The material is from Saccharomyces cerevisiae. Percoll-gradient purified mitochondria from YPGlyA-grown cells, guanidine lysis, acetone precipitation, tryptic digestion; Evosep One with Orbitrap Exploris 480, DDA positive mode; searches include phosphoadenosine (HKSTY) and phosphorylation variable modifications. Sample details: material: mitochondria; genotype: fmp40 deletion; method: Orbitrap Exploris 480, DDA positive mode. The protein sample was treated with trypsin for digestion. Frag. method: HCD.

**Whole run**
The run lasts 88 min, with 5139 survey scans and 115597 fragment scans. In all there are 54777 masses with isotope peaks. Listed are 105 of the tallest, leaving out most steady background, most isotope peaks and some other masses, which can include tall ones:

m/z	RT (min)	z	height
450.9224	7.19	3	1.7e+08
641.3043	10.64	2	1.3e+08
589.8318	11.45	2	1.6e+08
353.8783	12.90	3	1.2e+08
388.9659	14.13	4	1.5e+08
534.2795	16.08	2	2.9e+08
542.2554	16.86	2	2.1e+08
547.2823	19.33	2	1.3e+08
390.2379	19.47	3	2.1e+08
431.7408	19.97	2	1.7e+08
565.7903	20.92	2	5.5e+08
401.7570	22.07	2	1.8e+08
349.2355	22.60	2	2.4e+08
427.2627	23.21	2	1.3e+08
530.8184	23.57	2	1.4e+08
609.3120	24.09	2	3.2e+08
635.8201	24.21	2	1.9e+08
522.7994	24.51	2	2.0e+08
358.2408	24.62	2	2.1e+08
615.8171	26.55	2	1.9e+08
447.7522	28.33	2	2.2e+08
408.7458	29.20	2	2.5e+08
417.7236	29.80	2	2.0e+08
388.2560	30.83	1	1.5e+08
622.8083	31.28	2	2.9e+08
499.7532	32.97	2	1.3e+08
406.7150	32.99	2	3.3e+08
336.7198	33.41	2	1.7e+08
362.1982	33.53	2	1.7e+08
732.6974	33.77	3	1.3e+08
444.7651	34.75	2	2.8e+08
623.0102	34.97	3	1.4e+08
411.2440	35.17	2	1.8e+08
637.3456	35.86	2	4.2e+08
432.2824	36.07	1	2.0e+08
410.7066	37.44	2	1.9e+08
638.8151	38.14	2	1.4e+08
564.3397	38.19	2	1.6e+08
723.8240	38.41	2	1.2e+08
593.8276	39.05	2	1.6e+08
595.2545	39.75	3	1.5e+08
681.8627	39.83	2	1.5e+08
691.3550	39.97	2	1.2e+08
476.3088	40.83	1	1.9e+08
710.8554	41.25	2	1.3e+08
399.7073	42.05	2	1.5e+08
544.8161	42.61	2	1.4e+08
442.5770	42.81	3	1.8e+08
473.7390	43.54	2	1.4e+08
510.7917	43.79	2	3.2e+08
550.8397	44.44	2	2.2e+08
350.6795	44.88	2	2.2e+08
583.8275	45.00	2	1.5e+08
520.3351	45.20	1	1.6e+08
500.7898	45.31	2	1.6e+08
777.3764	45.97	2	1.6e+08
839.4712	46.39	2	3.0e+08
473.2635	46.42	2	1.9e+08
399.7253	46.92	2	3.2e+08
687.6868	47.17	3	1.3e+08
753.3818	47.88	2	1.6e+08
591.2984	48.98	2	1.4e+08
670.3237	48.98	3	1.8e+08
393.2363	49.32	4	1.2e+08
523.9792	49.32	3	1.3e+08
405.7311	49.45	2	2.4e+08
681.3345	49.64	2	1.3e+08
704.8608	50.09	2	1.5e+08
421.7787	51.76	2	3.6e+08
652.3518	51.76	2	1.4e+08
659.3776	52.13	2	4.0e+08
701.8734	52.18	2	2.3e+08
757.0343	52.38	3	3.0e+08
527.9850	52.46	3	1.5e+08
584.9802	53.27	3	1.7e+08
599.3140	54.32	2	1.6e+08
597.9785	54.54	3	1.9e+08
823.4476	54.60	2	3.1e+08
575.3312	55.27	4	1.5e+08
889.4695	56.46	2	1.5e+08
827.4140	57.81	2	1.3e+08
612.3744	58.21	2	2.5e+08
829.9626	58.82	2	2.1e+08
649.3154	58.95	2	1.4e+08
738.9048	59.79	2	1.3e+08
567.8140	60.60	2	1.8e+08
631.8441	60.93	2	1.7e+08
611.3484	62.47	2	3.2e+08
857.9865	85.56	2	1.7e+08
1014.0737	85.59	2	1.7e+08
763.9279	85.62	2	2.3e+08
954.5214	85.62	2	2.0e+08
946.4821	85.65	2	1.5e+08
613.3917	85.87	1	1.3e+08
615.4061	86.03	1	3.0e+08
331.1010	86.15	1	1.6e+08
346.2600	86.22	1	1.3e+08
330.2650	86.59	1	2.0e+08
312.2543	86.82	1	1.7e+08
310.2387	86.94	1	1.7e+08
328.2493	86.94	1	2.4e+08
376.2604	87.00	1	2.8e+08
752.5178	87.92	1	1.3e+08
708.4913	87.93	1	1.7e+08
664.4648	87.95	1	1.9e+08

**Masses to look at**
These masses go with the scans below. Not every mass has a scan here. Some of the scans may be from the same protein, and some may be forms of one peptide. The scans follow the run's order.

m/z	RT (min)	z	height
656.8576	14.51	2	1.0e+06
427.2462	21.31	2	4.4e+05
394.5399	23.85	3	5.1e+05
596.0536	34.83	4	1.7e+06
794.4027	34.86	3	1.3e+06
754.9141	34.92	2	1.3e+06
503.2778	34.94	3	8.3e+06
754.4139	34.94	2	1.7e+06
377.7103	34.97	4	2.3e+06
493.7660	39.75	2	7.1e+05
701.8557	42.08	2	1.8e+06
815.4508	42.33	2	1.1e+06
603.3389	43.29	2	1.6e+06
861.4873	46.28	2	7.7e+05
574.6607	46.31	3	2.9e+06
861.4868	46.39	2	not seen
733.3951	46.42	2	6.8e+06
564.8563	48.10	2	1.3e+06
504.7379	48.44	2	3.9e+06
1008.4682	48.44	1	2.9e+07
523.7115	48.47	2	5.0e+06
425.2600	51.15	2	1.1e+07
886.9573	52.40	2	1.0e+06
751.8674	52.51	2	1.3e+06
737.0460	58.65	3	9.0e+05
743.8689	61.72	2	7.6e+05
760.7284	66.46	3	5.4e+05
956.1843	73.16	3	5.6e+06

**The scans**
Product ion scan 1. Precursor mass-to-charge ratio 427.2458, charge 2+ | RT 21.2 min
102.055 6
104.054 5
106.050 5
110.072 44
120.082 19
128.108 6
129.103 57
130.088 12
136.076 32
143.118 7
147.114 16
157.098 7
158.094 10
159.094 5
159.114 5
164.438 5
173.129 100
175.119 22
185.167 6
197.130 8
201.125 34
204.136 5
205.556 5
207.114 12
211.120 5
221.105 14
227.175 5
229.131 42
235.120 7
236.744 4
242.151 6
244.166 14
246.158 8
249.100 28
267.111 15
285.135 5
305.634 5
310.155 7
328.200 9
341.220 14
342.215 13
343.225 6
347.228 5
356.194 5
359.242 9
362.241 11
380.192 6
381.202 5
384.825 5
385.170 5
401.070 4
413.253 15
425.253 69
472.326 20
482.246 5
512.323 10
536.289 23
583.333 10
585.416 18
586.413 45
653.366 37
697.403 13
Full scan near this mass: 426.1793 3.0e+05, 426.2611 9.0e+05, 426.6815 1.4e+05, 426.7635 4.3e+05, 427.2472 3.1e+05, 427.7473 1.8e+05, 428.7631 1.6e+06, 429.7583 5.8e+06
Ion assignments: nothing assigned
Best match: no reliable match

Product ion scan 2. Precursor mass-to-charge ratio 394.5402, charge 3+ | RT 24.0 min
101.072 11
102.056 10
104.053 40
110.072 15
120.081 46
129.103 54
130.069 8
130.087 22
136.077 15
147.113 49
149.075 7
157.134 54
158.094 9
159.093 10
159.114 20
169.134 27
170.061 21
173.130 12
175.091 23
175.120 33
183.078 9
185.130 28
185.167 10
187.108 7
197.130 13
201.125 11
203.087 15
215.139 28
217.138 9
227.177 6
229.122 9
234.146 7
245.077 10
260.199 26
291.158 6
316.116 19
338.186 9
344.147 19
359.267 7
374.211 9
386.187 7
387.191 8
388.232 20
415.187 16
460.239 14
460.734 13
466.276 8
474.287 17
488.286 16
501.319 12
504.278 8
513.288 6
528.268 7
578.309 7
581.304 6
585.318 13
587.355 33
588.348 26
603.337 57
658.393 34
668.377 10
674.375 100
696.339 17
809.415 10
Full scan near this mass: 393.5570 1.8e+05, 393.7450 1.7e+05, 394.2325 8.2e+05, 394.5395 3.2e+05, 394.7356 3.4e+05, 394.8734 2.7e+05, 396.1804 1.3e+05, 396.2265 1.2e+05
Ion assignments: y1 175.120, y2 338.186, y3 466.276, y4 581.304, y4++ 291.158, y5 696.339, y6 809.415, y1-NH3 158.094, y7-H2O++ 460.239, y7-NH3++ 460.734, a2 217.138, immonium Q 101.072, immonium M 104.053, immonium Y 136.077
Best match: LMQIDDKYR (prob. 99%)
From: rRNA methyltransferase 2, mitochondrial (MRM2, P53123)

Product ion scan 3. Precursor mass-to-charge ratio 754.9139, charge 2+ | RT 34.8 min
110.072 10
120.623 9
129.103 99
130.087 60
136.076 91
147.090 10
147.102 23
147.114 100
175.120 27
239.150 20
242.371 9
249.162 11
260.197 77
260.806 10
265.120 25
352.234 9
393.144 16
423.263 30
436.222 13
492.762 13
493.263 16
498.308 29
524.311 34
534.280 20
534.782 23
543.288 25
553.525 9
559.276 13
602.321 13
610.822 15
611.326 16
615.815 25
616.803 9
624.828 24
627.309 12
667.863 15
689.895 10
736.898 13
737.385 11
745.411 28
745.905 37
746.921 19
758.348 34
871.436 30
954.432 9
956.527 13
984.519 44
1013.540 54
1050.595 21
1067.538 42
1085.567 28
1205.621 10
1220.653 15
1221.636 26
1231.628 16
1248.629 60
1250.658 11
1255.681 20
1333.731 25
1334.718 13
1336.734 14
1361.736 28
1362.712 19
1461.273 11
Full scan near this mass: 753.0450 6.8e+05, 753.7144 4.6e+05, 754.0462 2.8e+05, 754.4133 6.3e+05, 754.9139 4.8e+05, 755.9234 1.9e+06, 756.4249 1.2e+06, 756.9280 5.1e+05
Ion assignments: y1 147.114, y2 260.197, y3 423.263, y4 524.311, y11++ 689.895, b6 758.348, b7 871.436, b7++ 436.222, b8 984.519, b8++ 492.762, b9 1085.567, b9++ 543.288, b10 1248.629, y1-H2O 129.103, y1-NH3 130.087, b9-H2O++ 534.280, b10-H2O++ 615.815, a8 956.527, p-H2O++ 745.411, p-NH3++ 745.905, TY internal 265.120, immonium Y 136.076, b8++ 13C 493.263, b9-H2O++ 13C 534.782
Best match: EKDRNDLITYLK picked at isotope +1 (prob. 99%)
From: Cytochrome c isoform 1 (CYC1, P00044)

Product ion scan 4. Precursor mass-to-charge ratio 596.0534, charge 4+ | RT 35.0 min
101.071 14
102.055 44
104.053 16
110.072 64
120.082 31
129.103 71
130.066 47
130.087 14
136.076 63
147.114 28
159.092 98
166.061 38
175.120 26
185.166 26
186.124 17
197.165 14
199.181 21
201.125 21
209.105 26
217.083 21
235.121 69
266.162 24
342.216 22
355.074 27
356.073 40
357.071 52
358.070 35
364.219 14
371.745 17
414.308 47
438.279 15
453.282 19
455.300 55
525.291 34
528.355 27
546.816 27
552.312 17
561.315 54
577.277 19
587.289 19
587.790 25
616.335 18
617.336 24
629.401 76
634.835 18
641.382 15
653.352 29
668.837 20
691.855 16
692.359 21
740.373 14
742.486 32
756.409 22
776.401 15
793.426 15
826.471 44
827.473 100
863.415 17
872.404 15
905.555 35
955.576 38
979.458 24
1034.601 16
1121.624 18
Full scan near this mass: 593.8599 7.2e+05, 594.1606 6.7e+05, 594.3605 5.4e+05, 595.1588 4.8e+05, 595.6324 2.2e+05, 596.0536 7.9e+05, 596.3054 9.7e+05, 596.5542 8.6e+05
Ion assignments: y1 147.114, y3 414.308, y4 528.355, y5 629.401, y6 742.486, y6++ 371.745, y7 905.555, y7++ 453.282, y8 1034.601, y9 1121.624, y9++ 561.315, y10++ 634.835, y11++ 691.855, b3 342.216, b4 455.300, b5 641.382, b6 756.409, y1-H2O 129.103, y1-NH3 130.087, y9-H2O++ 552.312, y12-NH3++ 740.373, b4-NH3 438.279, immonium E 102.055, immonium M 104.053, immonium Y 136.076, immonium W 159.092, y11++ 13C 692.359
Best match: KNVLWDENNM(ox)SEYLTNPK(me3)K (prob. 85%)
From: Cytochrome c isoform 1 (CYC1, P00044)

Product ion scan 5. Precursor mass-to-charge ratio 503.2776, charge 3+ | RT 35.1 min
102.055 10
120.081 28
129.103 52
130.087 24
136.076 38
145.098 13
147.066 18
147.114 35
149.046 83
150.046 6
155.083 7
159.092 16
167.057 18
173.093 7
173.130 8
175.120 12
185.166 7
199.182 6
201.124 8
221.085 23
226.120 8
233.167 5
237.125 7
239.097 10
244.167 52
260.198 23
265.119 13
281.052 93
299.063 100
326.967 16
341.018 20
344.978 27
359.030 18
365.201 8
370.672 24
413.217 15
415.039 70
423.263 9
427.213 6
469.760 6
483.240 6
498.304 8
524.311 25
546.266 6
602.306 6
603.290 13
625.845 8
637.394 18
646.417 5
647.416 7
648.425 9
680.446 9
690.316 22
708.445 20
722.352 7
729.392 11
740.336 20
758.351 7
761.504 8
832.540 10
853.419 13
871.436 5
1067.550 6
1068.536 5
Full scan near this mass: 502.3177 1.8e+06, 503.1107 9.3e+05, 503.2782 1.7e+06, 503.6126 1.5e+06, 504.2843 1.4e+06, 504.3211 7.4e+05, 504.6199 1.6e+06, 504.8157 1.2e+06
Ion assignments: y1 147.114, y2 260.198, y3 423.263, y4 524.311, y5 637.394, y10++ 625.845, b6 758.351, b7 871.436, y1-H2O 129.103, y1-NH3 130.087, b6-H2O 740.336, b6-H2O++ 370.672, b7-H2O 853.419, b7-H2O++ 427.213, b9-H2O 1067.550, b9-NH3 1068.536, a1 102.055, immonium Y 136.076
Best match: EKDRNDLITYLK (prob. 99%)
From: Cytochrome c isoform 1 (CYC1, P00044)

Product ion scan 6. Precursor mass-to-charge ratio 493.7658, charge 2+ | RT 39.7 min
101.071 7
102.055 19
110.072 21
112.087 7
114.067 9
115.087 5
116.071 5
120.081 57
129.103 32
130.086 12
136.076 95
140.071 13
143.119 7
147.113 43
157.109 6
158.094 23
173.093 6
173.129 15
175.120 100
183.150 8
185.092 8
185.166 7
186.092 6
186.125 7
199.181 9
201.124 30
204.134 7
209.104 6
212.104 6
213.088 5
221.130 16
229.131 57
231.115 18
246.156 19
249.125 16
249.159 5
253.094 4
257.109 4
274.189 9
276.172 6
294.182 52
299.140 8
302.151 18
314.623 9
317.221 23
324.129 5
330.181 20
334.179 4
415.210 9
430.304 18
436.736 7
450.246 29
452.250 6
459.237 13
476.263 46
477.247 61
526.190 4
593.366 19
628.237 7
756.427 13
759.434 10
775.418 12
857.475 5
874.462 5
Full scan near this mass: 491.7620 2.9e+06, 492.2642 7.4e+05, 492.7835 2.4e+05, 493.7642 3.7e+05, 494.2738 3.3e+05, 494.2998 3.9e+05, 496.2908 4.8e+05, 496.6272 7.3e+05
Ion assignments: y1 147.113, y3 317.221, y4 430.304, y5 593.366, y6 756.427, y7 857.475, y1-H2O 129.103, y1-NH3 130.086, b2-H2O 213.088, a1 102.055, YIG internal 334.179, immonium Y 136.076
Best match: ETYYIGLK (prob. 99%)
From: rRNA methyltransferase 2, mitochondrial (MRM2, P53123)

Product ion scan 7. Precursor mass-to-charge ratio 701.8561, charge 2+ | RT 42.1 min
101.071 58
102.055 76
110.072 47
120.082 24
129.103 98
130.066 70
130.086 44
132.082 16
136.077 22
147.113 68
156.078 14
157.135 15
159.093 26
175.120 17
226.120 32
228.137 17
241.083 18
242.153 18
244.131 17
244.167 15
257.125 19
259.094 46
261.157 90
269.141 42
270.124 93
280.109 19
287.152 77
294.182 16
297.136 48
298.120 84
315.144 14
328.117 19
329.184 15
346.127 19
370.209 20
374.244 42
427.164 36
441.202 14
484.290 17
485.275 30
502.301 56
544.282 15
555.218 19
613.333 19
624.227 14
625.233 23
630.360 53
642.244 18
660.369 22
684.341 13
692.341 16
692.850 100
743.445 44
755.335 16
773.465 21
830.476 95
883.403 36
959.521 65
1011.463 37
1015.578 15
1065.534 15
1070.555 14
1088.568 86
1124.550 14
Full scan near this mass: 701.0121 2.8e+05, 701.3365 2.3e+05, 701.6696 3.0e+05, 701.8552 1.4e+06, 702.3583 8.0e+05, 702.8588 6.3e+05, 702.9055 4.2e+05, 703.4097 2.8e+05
Ion assignments: y1 147.113, y2 261.157, y3 374.244, y4 502.301, y5 630.360, y6 743.445, y7 830.476, y8 959.521, y9 1088.568, b2 315.144, y1-H2O 129.103, y1-NH3 130.086, y2-NH3 244.131, y4-H2O 484.290, y4-NH3 485.275, y5-NH3 613.333, y9-H2O 1070.555, b2-H2O 297.136, b2-NH3 298.120, b3-NH3 427.164, b4-H2O 555.218, b6-H2O 755.335, b7-H2O 883.403, b8-H2O 1011.463, b9-H2O 1124.550, a1 101.071, a2 287.152, p-H2O++ 692.850, LN internal 228.137, EE-H2O internal 241.083, LQ internal 242.153, QQ internal 257.125, EE internal 259.094, EES-H2O internal 328.117, SLQ internal 329.184, EES internal 346.127, LQQ internal 370.209, immonium E 102.055, immonium W 159.093
Best match: QWEESLQQLNK (prob. 99%)
From: Mitochondrial import protein 2 (MIM2, Q3E798)

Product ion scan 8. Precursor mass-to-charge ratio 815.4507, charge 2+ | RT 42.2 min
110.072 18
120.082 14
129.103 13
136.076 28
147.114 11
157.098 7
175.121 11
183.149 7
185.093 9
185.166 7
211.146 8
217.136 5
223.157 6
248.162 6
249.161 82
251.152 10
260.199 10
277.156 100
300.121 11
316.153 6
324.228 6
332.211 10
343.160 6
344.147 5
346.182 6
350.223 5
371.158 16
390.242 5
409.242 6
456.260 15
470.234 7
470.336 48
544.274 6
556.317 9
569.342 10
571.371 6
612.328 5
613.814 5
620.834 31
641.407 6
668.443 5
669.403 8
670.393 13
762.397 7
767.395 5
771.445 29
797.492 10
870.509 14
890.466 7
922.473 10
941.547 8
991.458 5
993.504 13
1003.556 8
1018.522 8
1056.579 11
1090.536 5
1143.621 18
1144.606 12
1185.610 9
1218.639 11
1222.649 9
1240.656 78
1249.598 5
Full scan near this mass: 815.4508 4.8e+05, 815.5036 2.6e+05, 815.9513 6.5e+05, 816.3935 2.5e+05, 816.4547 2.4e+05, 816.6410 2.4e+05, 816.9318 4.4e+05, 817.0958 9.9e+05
Ion assignments: y1 147.114, y2 248.162, y4 456.260, y5 569.342, y6 670.393, y7 771.445, y8 870.509, y9 941.547, y10 1056.579, y11 1143.621, y12 1240.656, y12++ 620.834, b2 277.156, b3 390.242, y1-H2O 129.103, y12-H2O 1222.649, y12-NH3++ 612.328, b5-H2O 556.317, a2 249.161, PS-CO internal 157.098, IP-CO internal 183.149, PS internal 185.093, IP internal 211.146, LH-CO internal 223.157, LH internal 251.152, PSD internal 300.121, PSDA internal 371.158, immonium H 110.072, immonium Y 136.076
Best match: IYIPSDAVTTLHATK (prob. 50%) / IYIPSDAVTTIHATK (prob. 50%)
From: Ribosome-releasing factor 2, mitochondrial (MEF2, P39677)

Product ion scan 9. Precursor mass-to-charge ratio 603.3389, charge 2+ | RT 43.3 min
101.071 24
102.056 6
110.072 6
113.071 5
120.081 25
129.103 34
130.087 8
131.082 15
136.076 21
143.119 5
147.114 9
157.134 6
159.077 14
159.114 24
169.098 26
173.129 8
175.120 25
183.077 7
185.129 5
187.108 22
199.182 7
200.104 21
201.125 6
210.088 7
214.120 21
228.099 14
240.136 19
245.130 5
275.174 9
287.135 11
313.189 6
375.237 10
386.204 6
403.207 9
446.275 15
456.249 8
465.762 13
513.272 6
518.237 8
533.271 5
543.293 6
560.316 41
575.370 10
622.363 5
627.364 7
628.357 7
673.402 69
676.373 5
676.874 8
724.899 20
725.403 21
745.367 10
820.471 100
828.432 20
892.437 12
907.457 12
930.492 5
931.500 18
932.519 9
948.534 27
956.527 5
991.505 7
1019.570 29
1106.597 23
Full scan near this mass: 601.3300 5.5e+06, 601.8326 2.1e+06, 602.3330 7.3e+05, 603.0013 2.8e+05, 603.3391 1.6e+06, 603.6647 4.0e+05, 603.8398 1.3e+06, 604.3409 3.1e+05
Ion assignments: y1 175.120, y3 375.237, y4 446.275, y5 560.316, y6 673.402, y7 820.471, y8 948.534, y9 1019.570, y10 1106.597, b2 187.108, b4 386.204, b5 533.271, y5-NH3 543.293, y8-NH3 931.500, y8-H2O++ 465.762, b2-H2O 169.098, b3-H2O 240.136, a2 159.114, SA-CO internal 131.082, SA internal 159.077, SI-CO internal 173.129, AQ internal 200.104, SI internal 201.125, SAQ internal 287.135, immonium Q 101.071, immonium F 120.081
Best match: VSAQFLNASIR (prob. 99%)
From: Ribosome-releasing factor 2, mitochondrial (MEF2, P39677)

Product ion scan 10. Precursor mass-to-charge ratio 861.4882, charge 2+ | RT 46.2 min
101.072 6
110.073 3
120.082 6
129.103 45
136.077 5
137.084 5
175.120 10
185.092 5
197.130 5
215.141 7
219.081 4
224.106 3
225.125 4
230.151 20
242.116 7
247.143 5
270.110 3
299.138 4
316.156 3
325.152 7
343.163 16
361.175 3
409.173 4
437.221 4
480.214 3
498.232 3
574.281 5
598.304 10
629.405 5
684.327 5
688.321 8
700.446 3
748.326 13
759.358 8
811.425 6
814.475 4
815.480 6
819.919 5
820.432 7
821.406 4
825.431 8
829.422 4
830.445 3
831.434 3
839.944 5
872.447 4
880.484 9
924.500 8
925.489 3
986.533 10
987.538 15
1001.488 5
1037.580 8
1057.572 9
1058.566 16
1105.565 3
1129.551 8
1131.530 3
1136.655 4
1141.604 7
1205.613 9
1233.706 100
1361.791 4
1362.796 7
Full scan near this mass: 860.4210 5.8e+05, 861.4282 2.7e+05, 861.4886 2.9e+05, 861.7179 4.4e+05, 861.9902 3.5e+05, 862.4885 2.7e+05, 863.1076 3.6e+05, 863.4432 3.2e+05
Ion assignments: y1 175.120, y4 598.304, y6 825.431, y7 924.500, y8 1037.580, y9 1136.655, y10 1233.706, y11 1361.791, b4 361.175, b3-H2O 242.116, b4-H2O 343.163, immonium Y 136.077, y11 13C 1362.796
Best match: GTTTKPVLVNIPYYR (prob. 99%)
From: Ribosome-releasing factor 2, mitochondrial (MEF2, P39677)
Probable co-eluting peptide: KEM(ox)EVDPSNM(ox)NFQELANHFDR [z=3] - y3 437.221, y4 574.281, y5 688.321, b6 748.326, y6 759.358, y7 872.447, y8 1001.488, y9 1129.551

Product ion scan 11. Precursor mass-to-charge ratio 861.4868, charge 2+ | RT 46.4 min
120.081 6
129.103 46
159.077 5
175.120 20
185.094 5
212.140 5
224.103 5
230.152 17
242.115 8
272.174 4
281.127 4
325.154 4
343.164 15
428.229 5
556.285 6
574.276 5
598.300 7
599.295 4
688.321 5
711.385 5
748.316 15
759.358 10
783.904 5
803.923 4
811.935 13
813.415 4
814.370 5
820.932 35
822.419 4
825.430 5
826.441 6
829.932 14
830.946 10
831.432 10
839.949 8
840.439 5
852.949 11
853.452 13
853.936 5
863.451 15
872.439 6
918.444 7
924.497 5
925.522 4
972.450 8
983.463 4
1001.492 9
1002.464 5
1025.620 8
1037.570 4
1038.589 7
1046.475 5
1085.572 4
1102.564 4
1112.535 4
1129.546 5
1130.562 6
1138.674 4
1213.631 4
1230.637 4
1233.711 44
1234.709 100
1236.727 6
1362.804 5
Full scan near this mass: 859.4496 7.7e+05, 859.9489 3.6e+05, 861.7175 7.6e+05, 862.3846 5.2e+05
The same precursor as scan 10 and at about the same time. Recurring here: that scan's y1, y4, y6, y7 and y10.
Ion assignments: y1 175.120, y4 598.300, y5 711.385, y6 825.430, y7 924.497, y10 1233.711, b2 159.077, b3-H2O 242.115, b4-H2O 343.164
Best match: GTTTKPVLVNIPYYR (prob. 99%)
From: Ribosome-releasing factor 2, mitochondrial (MEF2, P39677)
Probable co-eluting peptide: KEM(ox)EVDPSNM(ox)NFQELANHFDR [z=3] - y4 574.276, y5 688.321, b6 748.316, y6 759.358, y7 872.439, y9 1129.546

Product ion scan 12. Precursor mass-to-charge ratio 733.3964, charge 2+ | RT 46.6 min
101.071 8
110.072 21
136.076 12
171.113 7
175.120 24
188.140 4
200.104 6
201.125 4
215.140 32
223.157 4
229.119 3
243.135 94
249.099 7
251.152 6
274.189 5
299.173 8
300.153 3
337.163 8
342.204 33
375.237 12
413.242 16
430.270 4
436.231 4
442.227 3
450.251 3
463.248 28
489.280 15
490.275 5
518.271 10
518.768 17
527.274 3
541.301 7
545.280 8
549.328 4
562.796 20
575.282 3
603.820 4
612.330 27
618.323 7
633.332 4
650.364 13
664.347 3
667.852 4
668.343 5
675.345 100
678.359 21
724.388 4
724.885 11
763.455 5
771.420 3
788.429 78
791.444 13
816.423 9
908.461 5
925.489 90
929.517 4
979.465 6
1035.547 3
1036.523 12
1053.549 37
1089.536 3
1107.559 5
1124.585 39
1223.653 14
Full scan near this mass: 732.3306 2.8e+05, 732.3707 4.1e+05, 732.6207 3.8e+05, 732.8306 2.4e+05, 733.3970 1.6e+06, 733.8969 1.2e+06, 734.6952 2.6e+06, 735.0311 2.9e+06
Ion assignments: y1 175.120, y3 450.251, y9 1124.585, y9++ 562.796, y10 1223.653, y10++ 612.330, b2 243.135, b3 342.204, b5 527.274, y5-H2O 675.345, y9-NH3 1107.559, y10-NH3++ 603.820, a2 215.140, p-H2O++ 724.388, p-NH3++ 724.885, VFK internal 375.237, immonium Q 101.071
Best match: EIVGQVFKDFQR (prob. 90%)
From: Protein arginine N-methyltransferase HSL7 (HSL7, P38274)

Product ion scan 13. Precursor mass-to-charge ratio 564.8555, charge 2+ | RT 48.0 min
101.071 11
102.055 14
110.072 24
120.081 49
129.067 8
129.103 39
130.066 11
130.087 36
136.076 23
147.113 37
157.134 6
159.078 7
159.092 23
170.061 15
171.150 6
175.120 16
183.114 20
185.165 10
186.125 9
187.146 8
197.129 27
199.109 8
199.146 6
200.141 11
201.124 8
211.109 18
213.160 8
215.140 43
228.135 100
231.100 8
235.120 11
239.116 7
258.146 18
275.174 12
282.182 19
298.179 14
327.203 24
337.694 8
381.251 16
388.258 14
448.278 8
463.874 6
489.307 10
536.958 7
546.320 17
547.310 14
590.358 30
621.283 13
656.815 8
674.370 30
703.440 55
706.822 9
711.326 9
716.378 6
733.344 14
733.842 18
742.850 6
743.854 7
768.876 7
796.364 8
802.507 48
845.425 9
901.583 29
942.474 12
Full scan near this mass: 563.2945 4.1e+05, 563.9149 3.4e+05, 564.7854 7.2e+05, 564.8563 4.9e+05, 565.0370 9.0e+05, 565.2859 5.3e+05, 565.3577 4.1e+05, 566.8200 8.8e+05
Ion assignments: y1 147.113, y2 275.174, y3 388.258, y4 489.307, y5 590.358, y6 703.440, y7 802.507, y8 901.583, b2 228.135, b3 327.203, y1-H2O 129.103, y1-NH3 130.087, y2-NH3 258.146, b2-NH3 211.109, a2 200.141, immonium Q 101.071
Best match: LNVVLTTLQK (prob. 99%)
From: Protein MNE1 (MNE1, P24720)

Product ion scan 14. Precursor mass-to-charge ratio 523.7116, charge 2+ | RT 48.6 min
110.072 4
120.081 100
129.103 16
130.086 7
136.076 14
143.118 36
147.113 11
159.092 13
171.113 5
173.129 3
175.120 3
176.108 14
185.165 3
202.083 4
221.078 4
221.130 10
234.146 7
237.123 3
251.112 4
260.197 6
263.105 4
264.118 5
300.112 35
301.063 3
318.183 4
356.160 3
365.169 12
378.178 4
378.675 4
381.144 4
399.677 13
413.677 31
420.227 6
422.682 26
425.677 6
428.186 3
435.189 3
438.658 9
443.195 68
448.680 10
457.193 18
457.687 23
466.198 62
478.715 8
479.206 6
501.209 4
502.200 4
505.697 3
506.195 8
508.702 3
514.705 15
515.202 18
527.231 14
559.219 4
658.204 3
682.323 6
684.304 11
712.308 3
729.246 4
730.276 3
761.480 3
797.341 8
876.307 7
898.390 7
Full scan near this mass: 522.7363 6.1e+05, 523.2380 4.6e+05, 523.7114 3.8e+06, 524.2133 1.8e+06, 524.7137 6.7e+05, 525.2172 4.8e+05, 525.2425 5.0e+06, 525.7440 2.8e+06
Ion assignments: y2 221.078, y6 658.204, y7 729.246, y8 876.307, b2 171.113, b3 318.183, b7 712.308, a2 143.118, a7 684.304, p-H2O++ 514.705, p-NH3++ 515.202, immonium F 120.081
Best match: GIFAGDINSD plus a calcium ion in place of two protons (+37.947 Da), site not determined (prob. 60%)
From: Cytochrome c oxidase subunit 12, mitochondrial (COX12, Q01519), if the peptide is right

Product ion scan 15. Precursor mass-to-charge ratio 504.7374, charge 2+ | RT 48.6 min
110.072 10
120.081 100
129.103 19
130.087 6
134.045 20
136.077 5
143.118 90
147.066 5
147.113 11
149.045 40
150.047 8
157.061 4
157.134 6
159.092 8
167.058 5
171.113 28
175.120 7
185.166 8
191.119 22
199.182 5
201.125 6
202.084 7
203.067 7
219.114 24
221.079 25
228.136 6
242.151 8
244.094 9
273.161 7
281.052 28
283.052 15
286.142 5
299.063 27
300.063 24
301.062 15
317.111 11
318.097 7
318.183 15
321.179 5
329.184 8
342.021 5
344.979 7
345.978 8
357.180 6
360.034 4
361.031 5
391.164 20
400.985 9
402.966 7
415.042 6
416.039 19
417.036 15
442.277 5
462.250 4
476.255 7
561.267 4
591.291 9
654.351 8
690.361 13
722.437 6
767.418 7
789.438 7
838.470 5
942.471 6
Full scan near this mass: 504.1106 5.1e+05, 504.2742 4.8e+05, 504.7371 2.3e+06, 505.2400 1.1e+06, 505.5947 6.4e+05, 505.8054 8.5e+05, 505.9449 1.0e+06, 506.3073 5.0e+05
Ion assignments: y1 134.045, y2 221.079, b2 171.113, b3 318.183, b6 561.267, y2-H2O 203.067, y3-H2O 317.111, y3-NH3 318.097, a2 143.118, AGD internal 244.094, GDI internal 286.142, AGDI internal 357.180, FAGD internal 391.164, immonium F 120.081
Best match: GIFAGDINSD (prob. 98%)
From: Cytochrome c oxidase subunit 12, mitochondrial (COX12, Q01519)

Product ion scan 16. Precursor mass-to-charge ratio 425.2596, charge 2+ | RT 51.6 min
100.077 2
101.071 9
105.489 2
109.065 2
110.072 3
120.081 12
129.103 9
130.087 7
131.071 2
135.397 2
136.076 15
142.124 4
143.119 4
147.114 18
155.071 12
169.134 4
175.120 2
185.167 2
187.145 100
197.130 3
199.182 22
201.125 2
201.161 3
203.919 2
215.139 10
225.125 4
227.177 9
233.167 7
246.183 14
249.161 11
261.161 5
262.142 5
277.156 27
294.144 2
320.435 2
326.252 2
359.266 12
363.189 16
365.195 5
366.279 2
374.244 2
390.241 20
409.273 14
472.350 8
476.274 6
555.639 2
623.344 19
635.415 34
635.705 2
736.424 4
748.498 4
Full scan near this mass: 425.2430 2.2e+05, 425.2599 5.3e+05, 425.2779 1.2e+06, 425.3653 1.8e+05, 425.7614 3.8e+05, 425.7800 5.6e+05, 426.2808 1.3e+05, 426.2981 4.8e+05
Ion assignments: y1 147.114, y2 262.142, y3 363.189, y4 476.274, y5 623.344, y6 736.424, b2 227.177, b3 374.244, y1-H2O 129.103, y1-NH3 130.087, a2 199.182, immonium F 120.081
Best match: LLFITDK (prob. 99%)
From: Large ribosomal subunit protein uL4m (YML6, P51998)
Probable co-eluting peptide: TLYLLVK [z=2] - b2 215.139, y2 246.183, y3 359.266, y4 472.350, y5 635.415, y6 748.498

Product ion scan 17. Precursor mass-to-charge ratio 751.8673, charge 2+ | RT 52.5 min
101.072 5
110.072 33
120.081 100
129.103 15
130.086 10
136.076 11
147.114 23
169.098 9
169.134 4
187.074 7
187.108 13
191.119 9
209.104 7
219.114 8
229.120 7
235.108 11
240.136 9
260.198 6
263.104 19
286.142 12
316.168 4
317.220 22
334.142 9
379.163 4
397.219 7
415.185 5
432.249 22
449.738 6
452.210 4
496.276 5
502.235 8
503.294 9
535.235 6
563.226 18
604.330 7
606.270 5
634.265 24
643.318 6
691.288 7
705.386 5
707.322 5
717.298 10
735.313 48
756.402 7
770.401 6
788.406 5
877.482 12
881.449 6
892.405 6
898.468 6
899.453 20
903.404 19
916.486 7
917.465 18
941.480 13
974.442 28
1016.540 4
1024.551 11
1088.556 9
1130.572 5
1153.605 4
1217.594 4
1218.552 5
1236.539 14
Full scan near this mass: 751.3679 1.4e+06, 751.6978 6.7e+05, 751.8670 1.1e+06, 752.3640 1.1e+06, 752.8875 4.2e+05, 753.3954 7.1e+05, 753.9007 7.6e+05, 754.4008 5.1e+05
Ion assignments: y1 147.114, y4 496.276, y5 643.318, y6 756.402, y8 941.480, y9 1088.556, y10 1217.594, b2 187.074, b3 286.142, b4 415.185, y1-H2O 129.103, y1-NH3 130.086, y8-CH4SO 877.482, y9-CH4SO 1024.551, EFG internal 334.142, immonium Q 101.072, immonium F 120.081, immonium Y 136.076
Best match: ADVEFGQLM(ox)VSYK (prob. 99%)
From: Ribosome-releasing factor 2, mitochondrial (MEF2, P39677)

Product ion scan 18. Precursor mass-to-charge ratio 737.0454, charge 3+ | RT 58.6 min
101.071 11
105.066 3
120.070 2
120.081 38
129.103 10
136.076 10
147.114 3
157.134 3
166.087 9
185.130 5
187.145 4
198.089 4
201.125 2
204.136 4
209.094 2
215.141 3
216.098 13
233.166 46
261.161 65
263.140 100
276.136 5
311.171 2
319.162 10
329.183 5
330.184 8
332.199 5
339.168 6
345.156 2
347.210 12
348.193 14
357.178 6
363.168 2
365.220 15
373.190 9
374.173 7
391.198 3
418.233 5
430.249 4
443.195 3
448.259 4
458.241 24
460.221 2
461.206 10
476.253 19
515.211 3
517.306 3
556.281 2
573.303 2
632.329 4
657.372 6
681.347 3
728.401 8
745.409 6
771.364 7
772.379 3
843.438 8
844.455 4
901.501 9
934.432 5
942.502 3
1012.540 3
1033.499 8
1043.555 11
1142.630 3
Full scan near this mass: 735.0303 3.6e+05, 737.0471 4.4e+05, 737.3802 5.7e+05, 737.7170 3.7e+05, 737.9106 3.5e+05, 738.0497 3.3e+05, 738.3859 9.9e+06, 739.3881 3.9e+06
Ion assignments: y1 147.114, y2 204.136, y3 319.162, y4 418.233, y5 517.306, y6 632.329, y7 745.409, y9 901.501, b7 771.364, b8 934.432, b9 1033.499, y1-H2O 129.103, y10-NH3 1012.540, b5-NH3++ 263.140, PTSND internal 515.211, immonium Q 101.071, immonium F 120.081, immonium Y 136.076
Best match: KQPTSNDYVFQGVIDVVN(deam)GK (prob. 90%)
From: Ribosome-releasing factor 2, mitochondrial (MEF2, P39677)

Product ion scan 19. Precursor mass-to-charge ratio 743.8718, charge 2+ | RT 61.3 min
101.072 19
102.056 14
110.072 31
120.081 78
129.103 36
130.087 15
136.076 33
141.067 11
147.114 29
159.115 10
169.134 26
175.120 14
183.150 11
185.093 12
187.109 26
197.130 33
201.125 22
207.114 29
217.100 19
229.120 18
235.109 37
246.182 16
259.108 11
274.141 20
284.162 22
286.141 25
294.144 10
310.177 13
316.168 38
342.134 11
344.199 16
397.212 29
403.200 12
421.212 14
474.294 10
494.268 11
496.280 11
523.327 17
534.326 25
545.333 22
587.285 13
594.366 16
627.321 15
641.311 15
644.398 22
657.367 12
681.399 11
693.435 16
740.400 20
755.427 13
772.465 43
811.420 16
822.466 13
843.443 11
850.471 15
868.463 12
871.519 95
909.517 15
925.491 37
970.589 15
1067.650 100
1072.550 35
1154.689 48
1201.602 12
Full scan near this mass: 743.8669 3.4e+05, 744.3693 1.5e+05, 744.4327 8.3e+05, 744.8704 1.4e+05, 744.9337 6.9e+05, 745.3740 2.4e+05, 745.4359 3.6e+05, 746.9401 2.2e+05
Against scan 17, the neutral mass is about 15.99 Da lighter. Shared peaks include that scan's b3, y1 and y4. Shifted by that mass: scan 17's y5 to 627.321, y6 to 740.400, y8 to 925.491, y9 to 1072.550, y10 to 1201.602.
Ion assignments: y1 147.114, y2 310.177, y3 397.212, y4 496.280, y5 627.321, y6 740.400, y7 868.463, y8 925.491, y9 1072.550, y10 1201.602, b3 286.141, y1-H2O 129.103, y1-NH3 130.087, y7-H2O 850.471, immonium Q 101.072, immonium E 102.056, immonium F 120.081, immonium Y 136.076
Best match: ADVEFGQLMVSYK (prob. 99%)
From: Ribosome-releasing factor 2, mitochondrial (MEF2, P39677)

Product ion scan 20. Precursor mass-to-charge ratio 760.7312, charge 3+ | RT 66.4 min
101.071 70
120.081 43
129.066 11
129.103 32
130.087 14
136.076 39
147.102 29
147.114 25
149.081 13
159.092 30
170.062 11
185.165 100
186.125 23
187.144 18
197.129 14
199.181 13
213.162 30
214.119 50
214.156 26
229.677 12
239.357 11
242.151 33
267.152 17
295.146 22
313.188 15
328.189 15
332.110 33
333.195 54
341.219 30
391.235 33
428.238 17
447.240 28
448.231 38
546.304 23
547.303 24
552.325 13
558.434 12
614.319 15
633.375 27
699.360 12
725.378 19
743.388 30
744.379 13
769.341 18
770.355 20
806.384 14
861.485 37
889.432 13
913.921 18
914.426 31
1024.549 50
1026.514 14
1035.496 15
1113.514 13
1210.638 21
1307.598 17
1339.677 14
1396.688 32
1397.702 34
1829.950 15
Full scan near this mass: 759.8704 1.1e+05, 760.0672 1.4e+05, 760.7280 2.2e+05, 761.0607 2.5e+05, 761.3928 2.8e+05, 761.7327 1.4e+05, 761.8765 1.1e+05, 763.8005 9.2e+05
Ion assignments: y1 147.114, y3 391.235, y5 633.375, y7 861.485, y8 1024.549, y9 1210.638, y10 1339.677, y11 1396.688, y15++ 913.921, b2 213.162, b3 341.219, y1-H2O 129.103, y1-NH3 130.087, a2 185.165, TDD internal 332.110, immonium Q 101.071, immonium F 120.081, immonium Y 136.076, immonium W 159.092, y15++ 13C 914.426, y11 13C 1397.702
Best match: VLQITDDVGEWYVENKPFK (prob. 90%)
From: Protein MNE1 (MNE1, P24720)

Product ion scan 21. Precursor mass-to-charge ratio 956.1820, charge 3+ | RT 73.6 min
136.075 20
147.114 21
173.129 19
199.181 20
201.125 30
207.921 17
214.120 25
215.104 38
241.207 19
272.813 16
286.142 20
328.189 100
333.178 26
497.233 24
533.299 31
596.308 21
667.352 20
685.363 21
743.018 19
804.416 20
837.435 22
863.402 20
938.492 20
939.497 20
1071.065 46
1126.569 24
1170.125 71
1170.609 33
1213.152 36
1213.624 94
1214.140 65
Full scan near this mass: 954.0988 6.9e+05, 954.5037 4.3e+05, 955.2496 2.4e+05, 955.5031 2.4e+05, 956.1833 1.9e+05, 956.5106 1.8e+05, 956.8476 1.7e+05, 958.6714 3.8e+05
Ion assignments: y1 147.114, y3 333.178, y5 533.299, y8 863.402, y19++ 1071.065, y21++ 1170.125, y22++ 1213.624, b2 215.104, b3 328.189, IS-CO internal 173.129, IS internal 201.125, VN internal 214.120, SPT internal 286.142
Best match: VDLISPTPELDLNRLDLVNTN(deam)TVEGK (prob. 55%) / VDLISPTPELDLNRLDLVN(deam)TNTVEGK (prob. 30%)
From: Large ribosomal subunit protein uL4m (YML6, P51998)

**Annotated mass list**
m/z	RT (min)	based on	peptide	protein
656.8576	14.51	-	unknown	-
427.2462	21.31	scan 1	unknown	-
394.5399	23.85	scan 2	LMQIDDKYR	MRM2
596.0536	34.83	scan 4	KNVLWDENNM(ox)SEYLTNPK(me3)K	CYC1
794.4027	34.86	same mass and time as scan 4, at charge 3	KNVLWDENNM(ox)SEYLTNPK(me3)K	CYC1
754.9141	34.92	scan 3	EKDRNDLITYLK picked at isotope +1	CYC1
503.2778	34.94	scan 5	EKDRNDLITYLK	CYC1
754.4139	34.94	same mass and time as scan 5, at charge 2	EKDRNDLITYLK	CYC1
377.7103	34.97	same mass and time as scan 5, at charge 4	EKDRNDLITYLK	CYC1
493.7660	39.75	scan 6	ETYYIGLK	MRM2
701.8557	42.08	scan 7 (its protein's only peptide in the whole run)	QWEESLQQLNK	MIM2 (rests on one peptide)
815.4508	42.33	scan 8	IYIPSDAVTTLHATK (I or L uncertain)	MEF2
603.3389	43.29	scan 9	VSAQFLNASIR	MEF2
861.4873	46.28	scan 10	GTTTKPVLVNIPYYR	MEF2
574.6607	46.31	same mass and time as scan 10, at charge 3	GTTTKPVLVNIPYYR	MEF2
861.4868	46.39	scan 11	GTTTKPVLVNIPYYR	MEF2
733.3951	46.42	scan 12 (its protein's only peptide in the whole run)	EIVGQVFKDFQR	HSL7 (rests on one peptide)
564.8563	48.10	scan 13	LNVVLTTLQK	MNE1
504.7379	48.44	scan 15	GIFAGDINSD	COX12
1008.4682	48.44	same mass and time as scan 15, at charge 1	GIFAGDINSD	COX12
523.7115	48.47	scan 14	GIFAGDINSD + a calcium ion in place of two protons (+37.947 Da) (site open) (uncertain)	COX12, if the peptide is right
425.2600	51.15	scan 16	LLFITDK	YML6
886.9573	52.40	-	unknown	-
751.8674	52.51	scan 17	ADVEFGQLM(ox)VSYK	MEF2
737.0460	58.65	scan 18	KQPTSNDYVFQGVIDVVN(deam)GK	MEF2
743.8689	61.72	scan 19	ADVEFGQLMVSYK	MEF2
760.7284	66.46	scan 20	VLQITDDVGEWYVENKPFK	MNE1
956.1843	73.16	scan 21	VDLISPTPELDLNRLDLVNTN(deam)TVEGK (site uncertain)	YML6

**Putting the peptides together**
- Scans 2 and 6: 2 peptides of rRNA methyltransferase 2, mitochondrial (MRM2, P53123). These scans cover residues 57-65 and 299-306 of its 320 residues.
- Scans 3, 4 and 5: 2 peptides of Cytochrome c isoform 1 (CYC1, P00044). These scans cover residues 61-79 and 94-105 of its 109 residues.
- Scans 8, 9, 10, 11, 17, 18 and 19: 5 peptides of Ribosome-releasing factor 2, mitochondrial (MEF2, P39677). These scans cover residues 188-222, 280-290, 537-549 and 741-755 of its 819 residues.
- Scans 13 and 20: 2 peptides of Protein MNE1 (MNE1, P24720). These scans cover residues 76-85 and 562-580 of its 663 residues.
- Scans 16 and 21: 2 peptides of Large ribosomal subunit protein uL4m (YML6, P51998). These scans cover residues 173-198 and 221-227 of its 286 residues.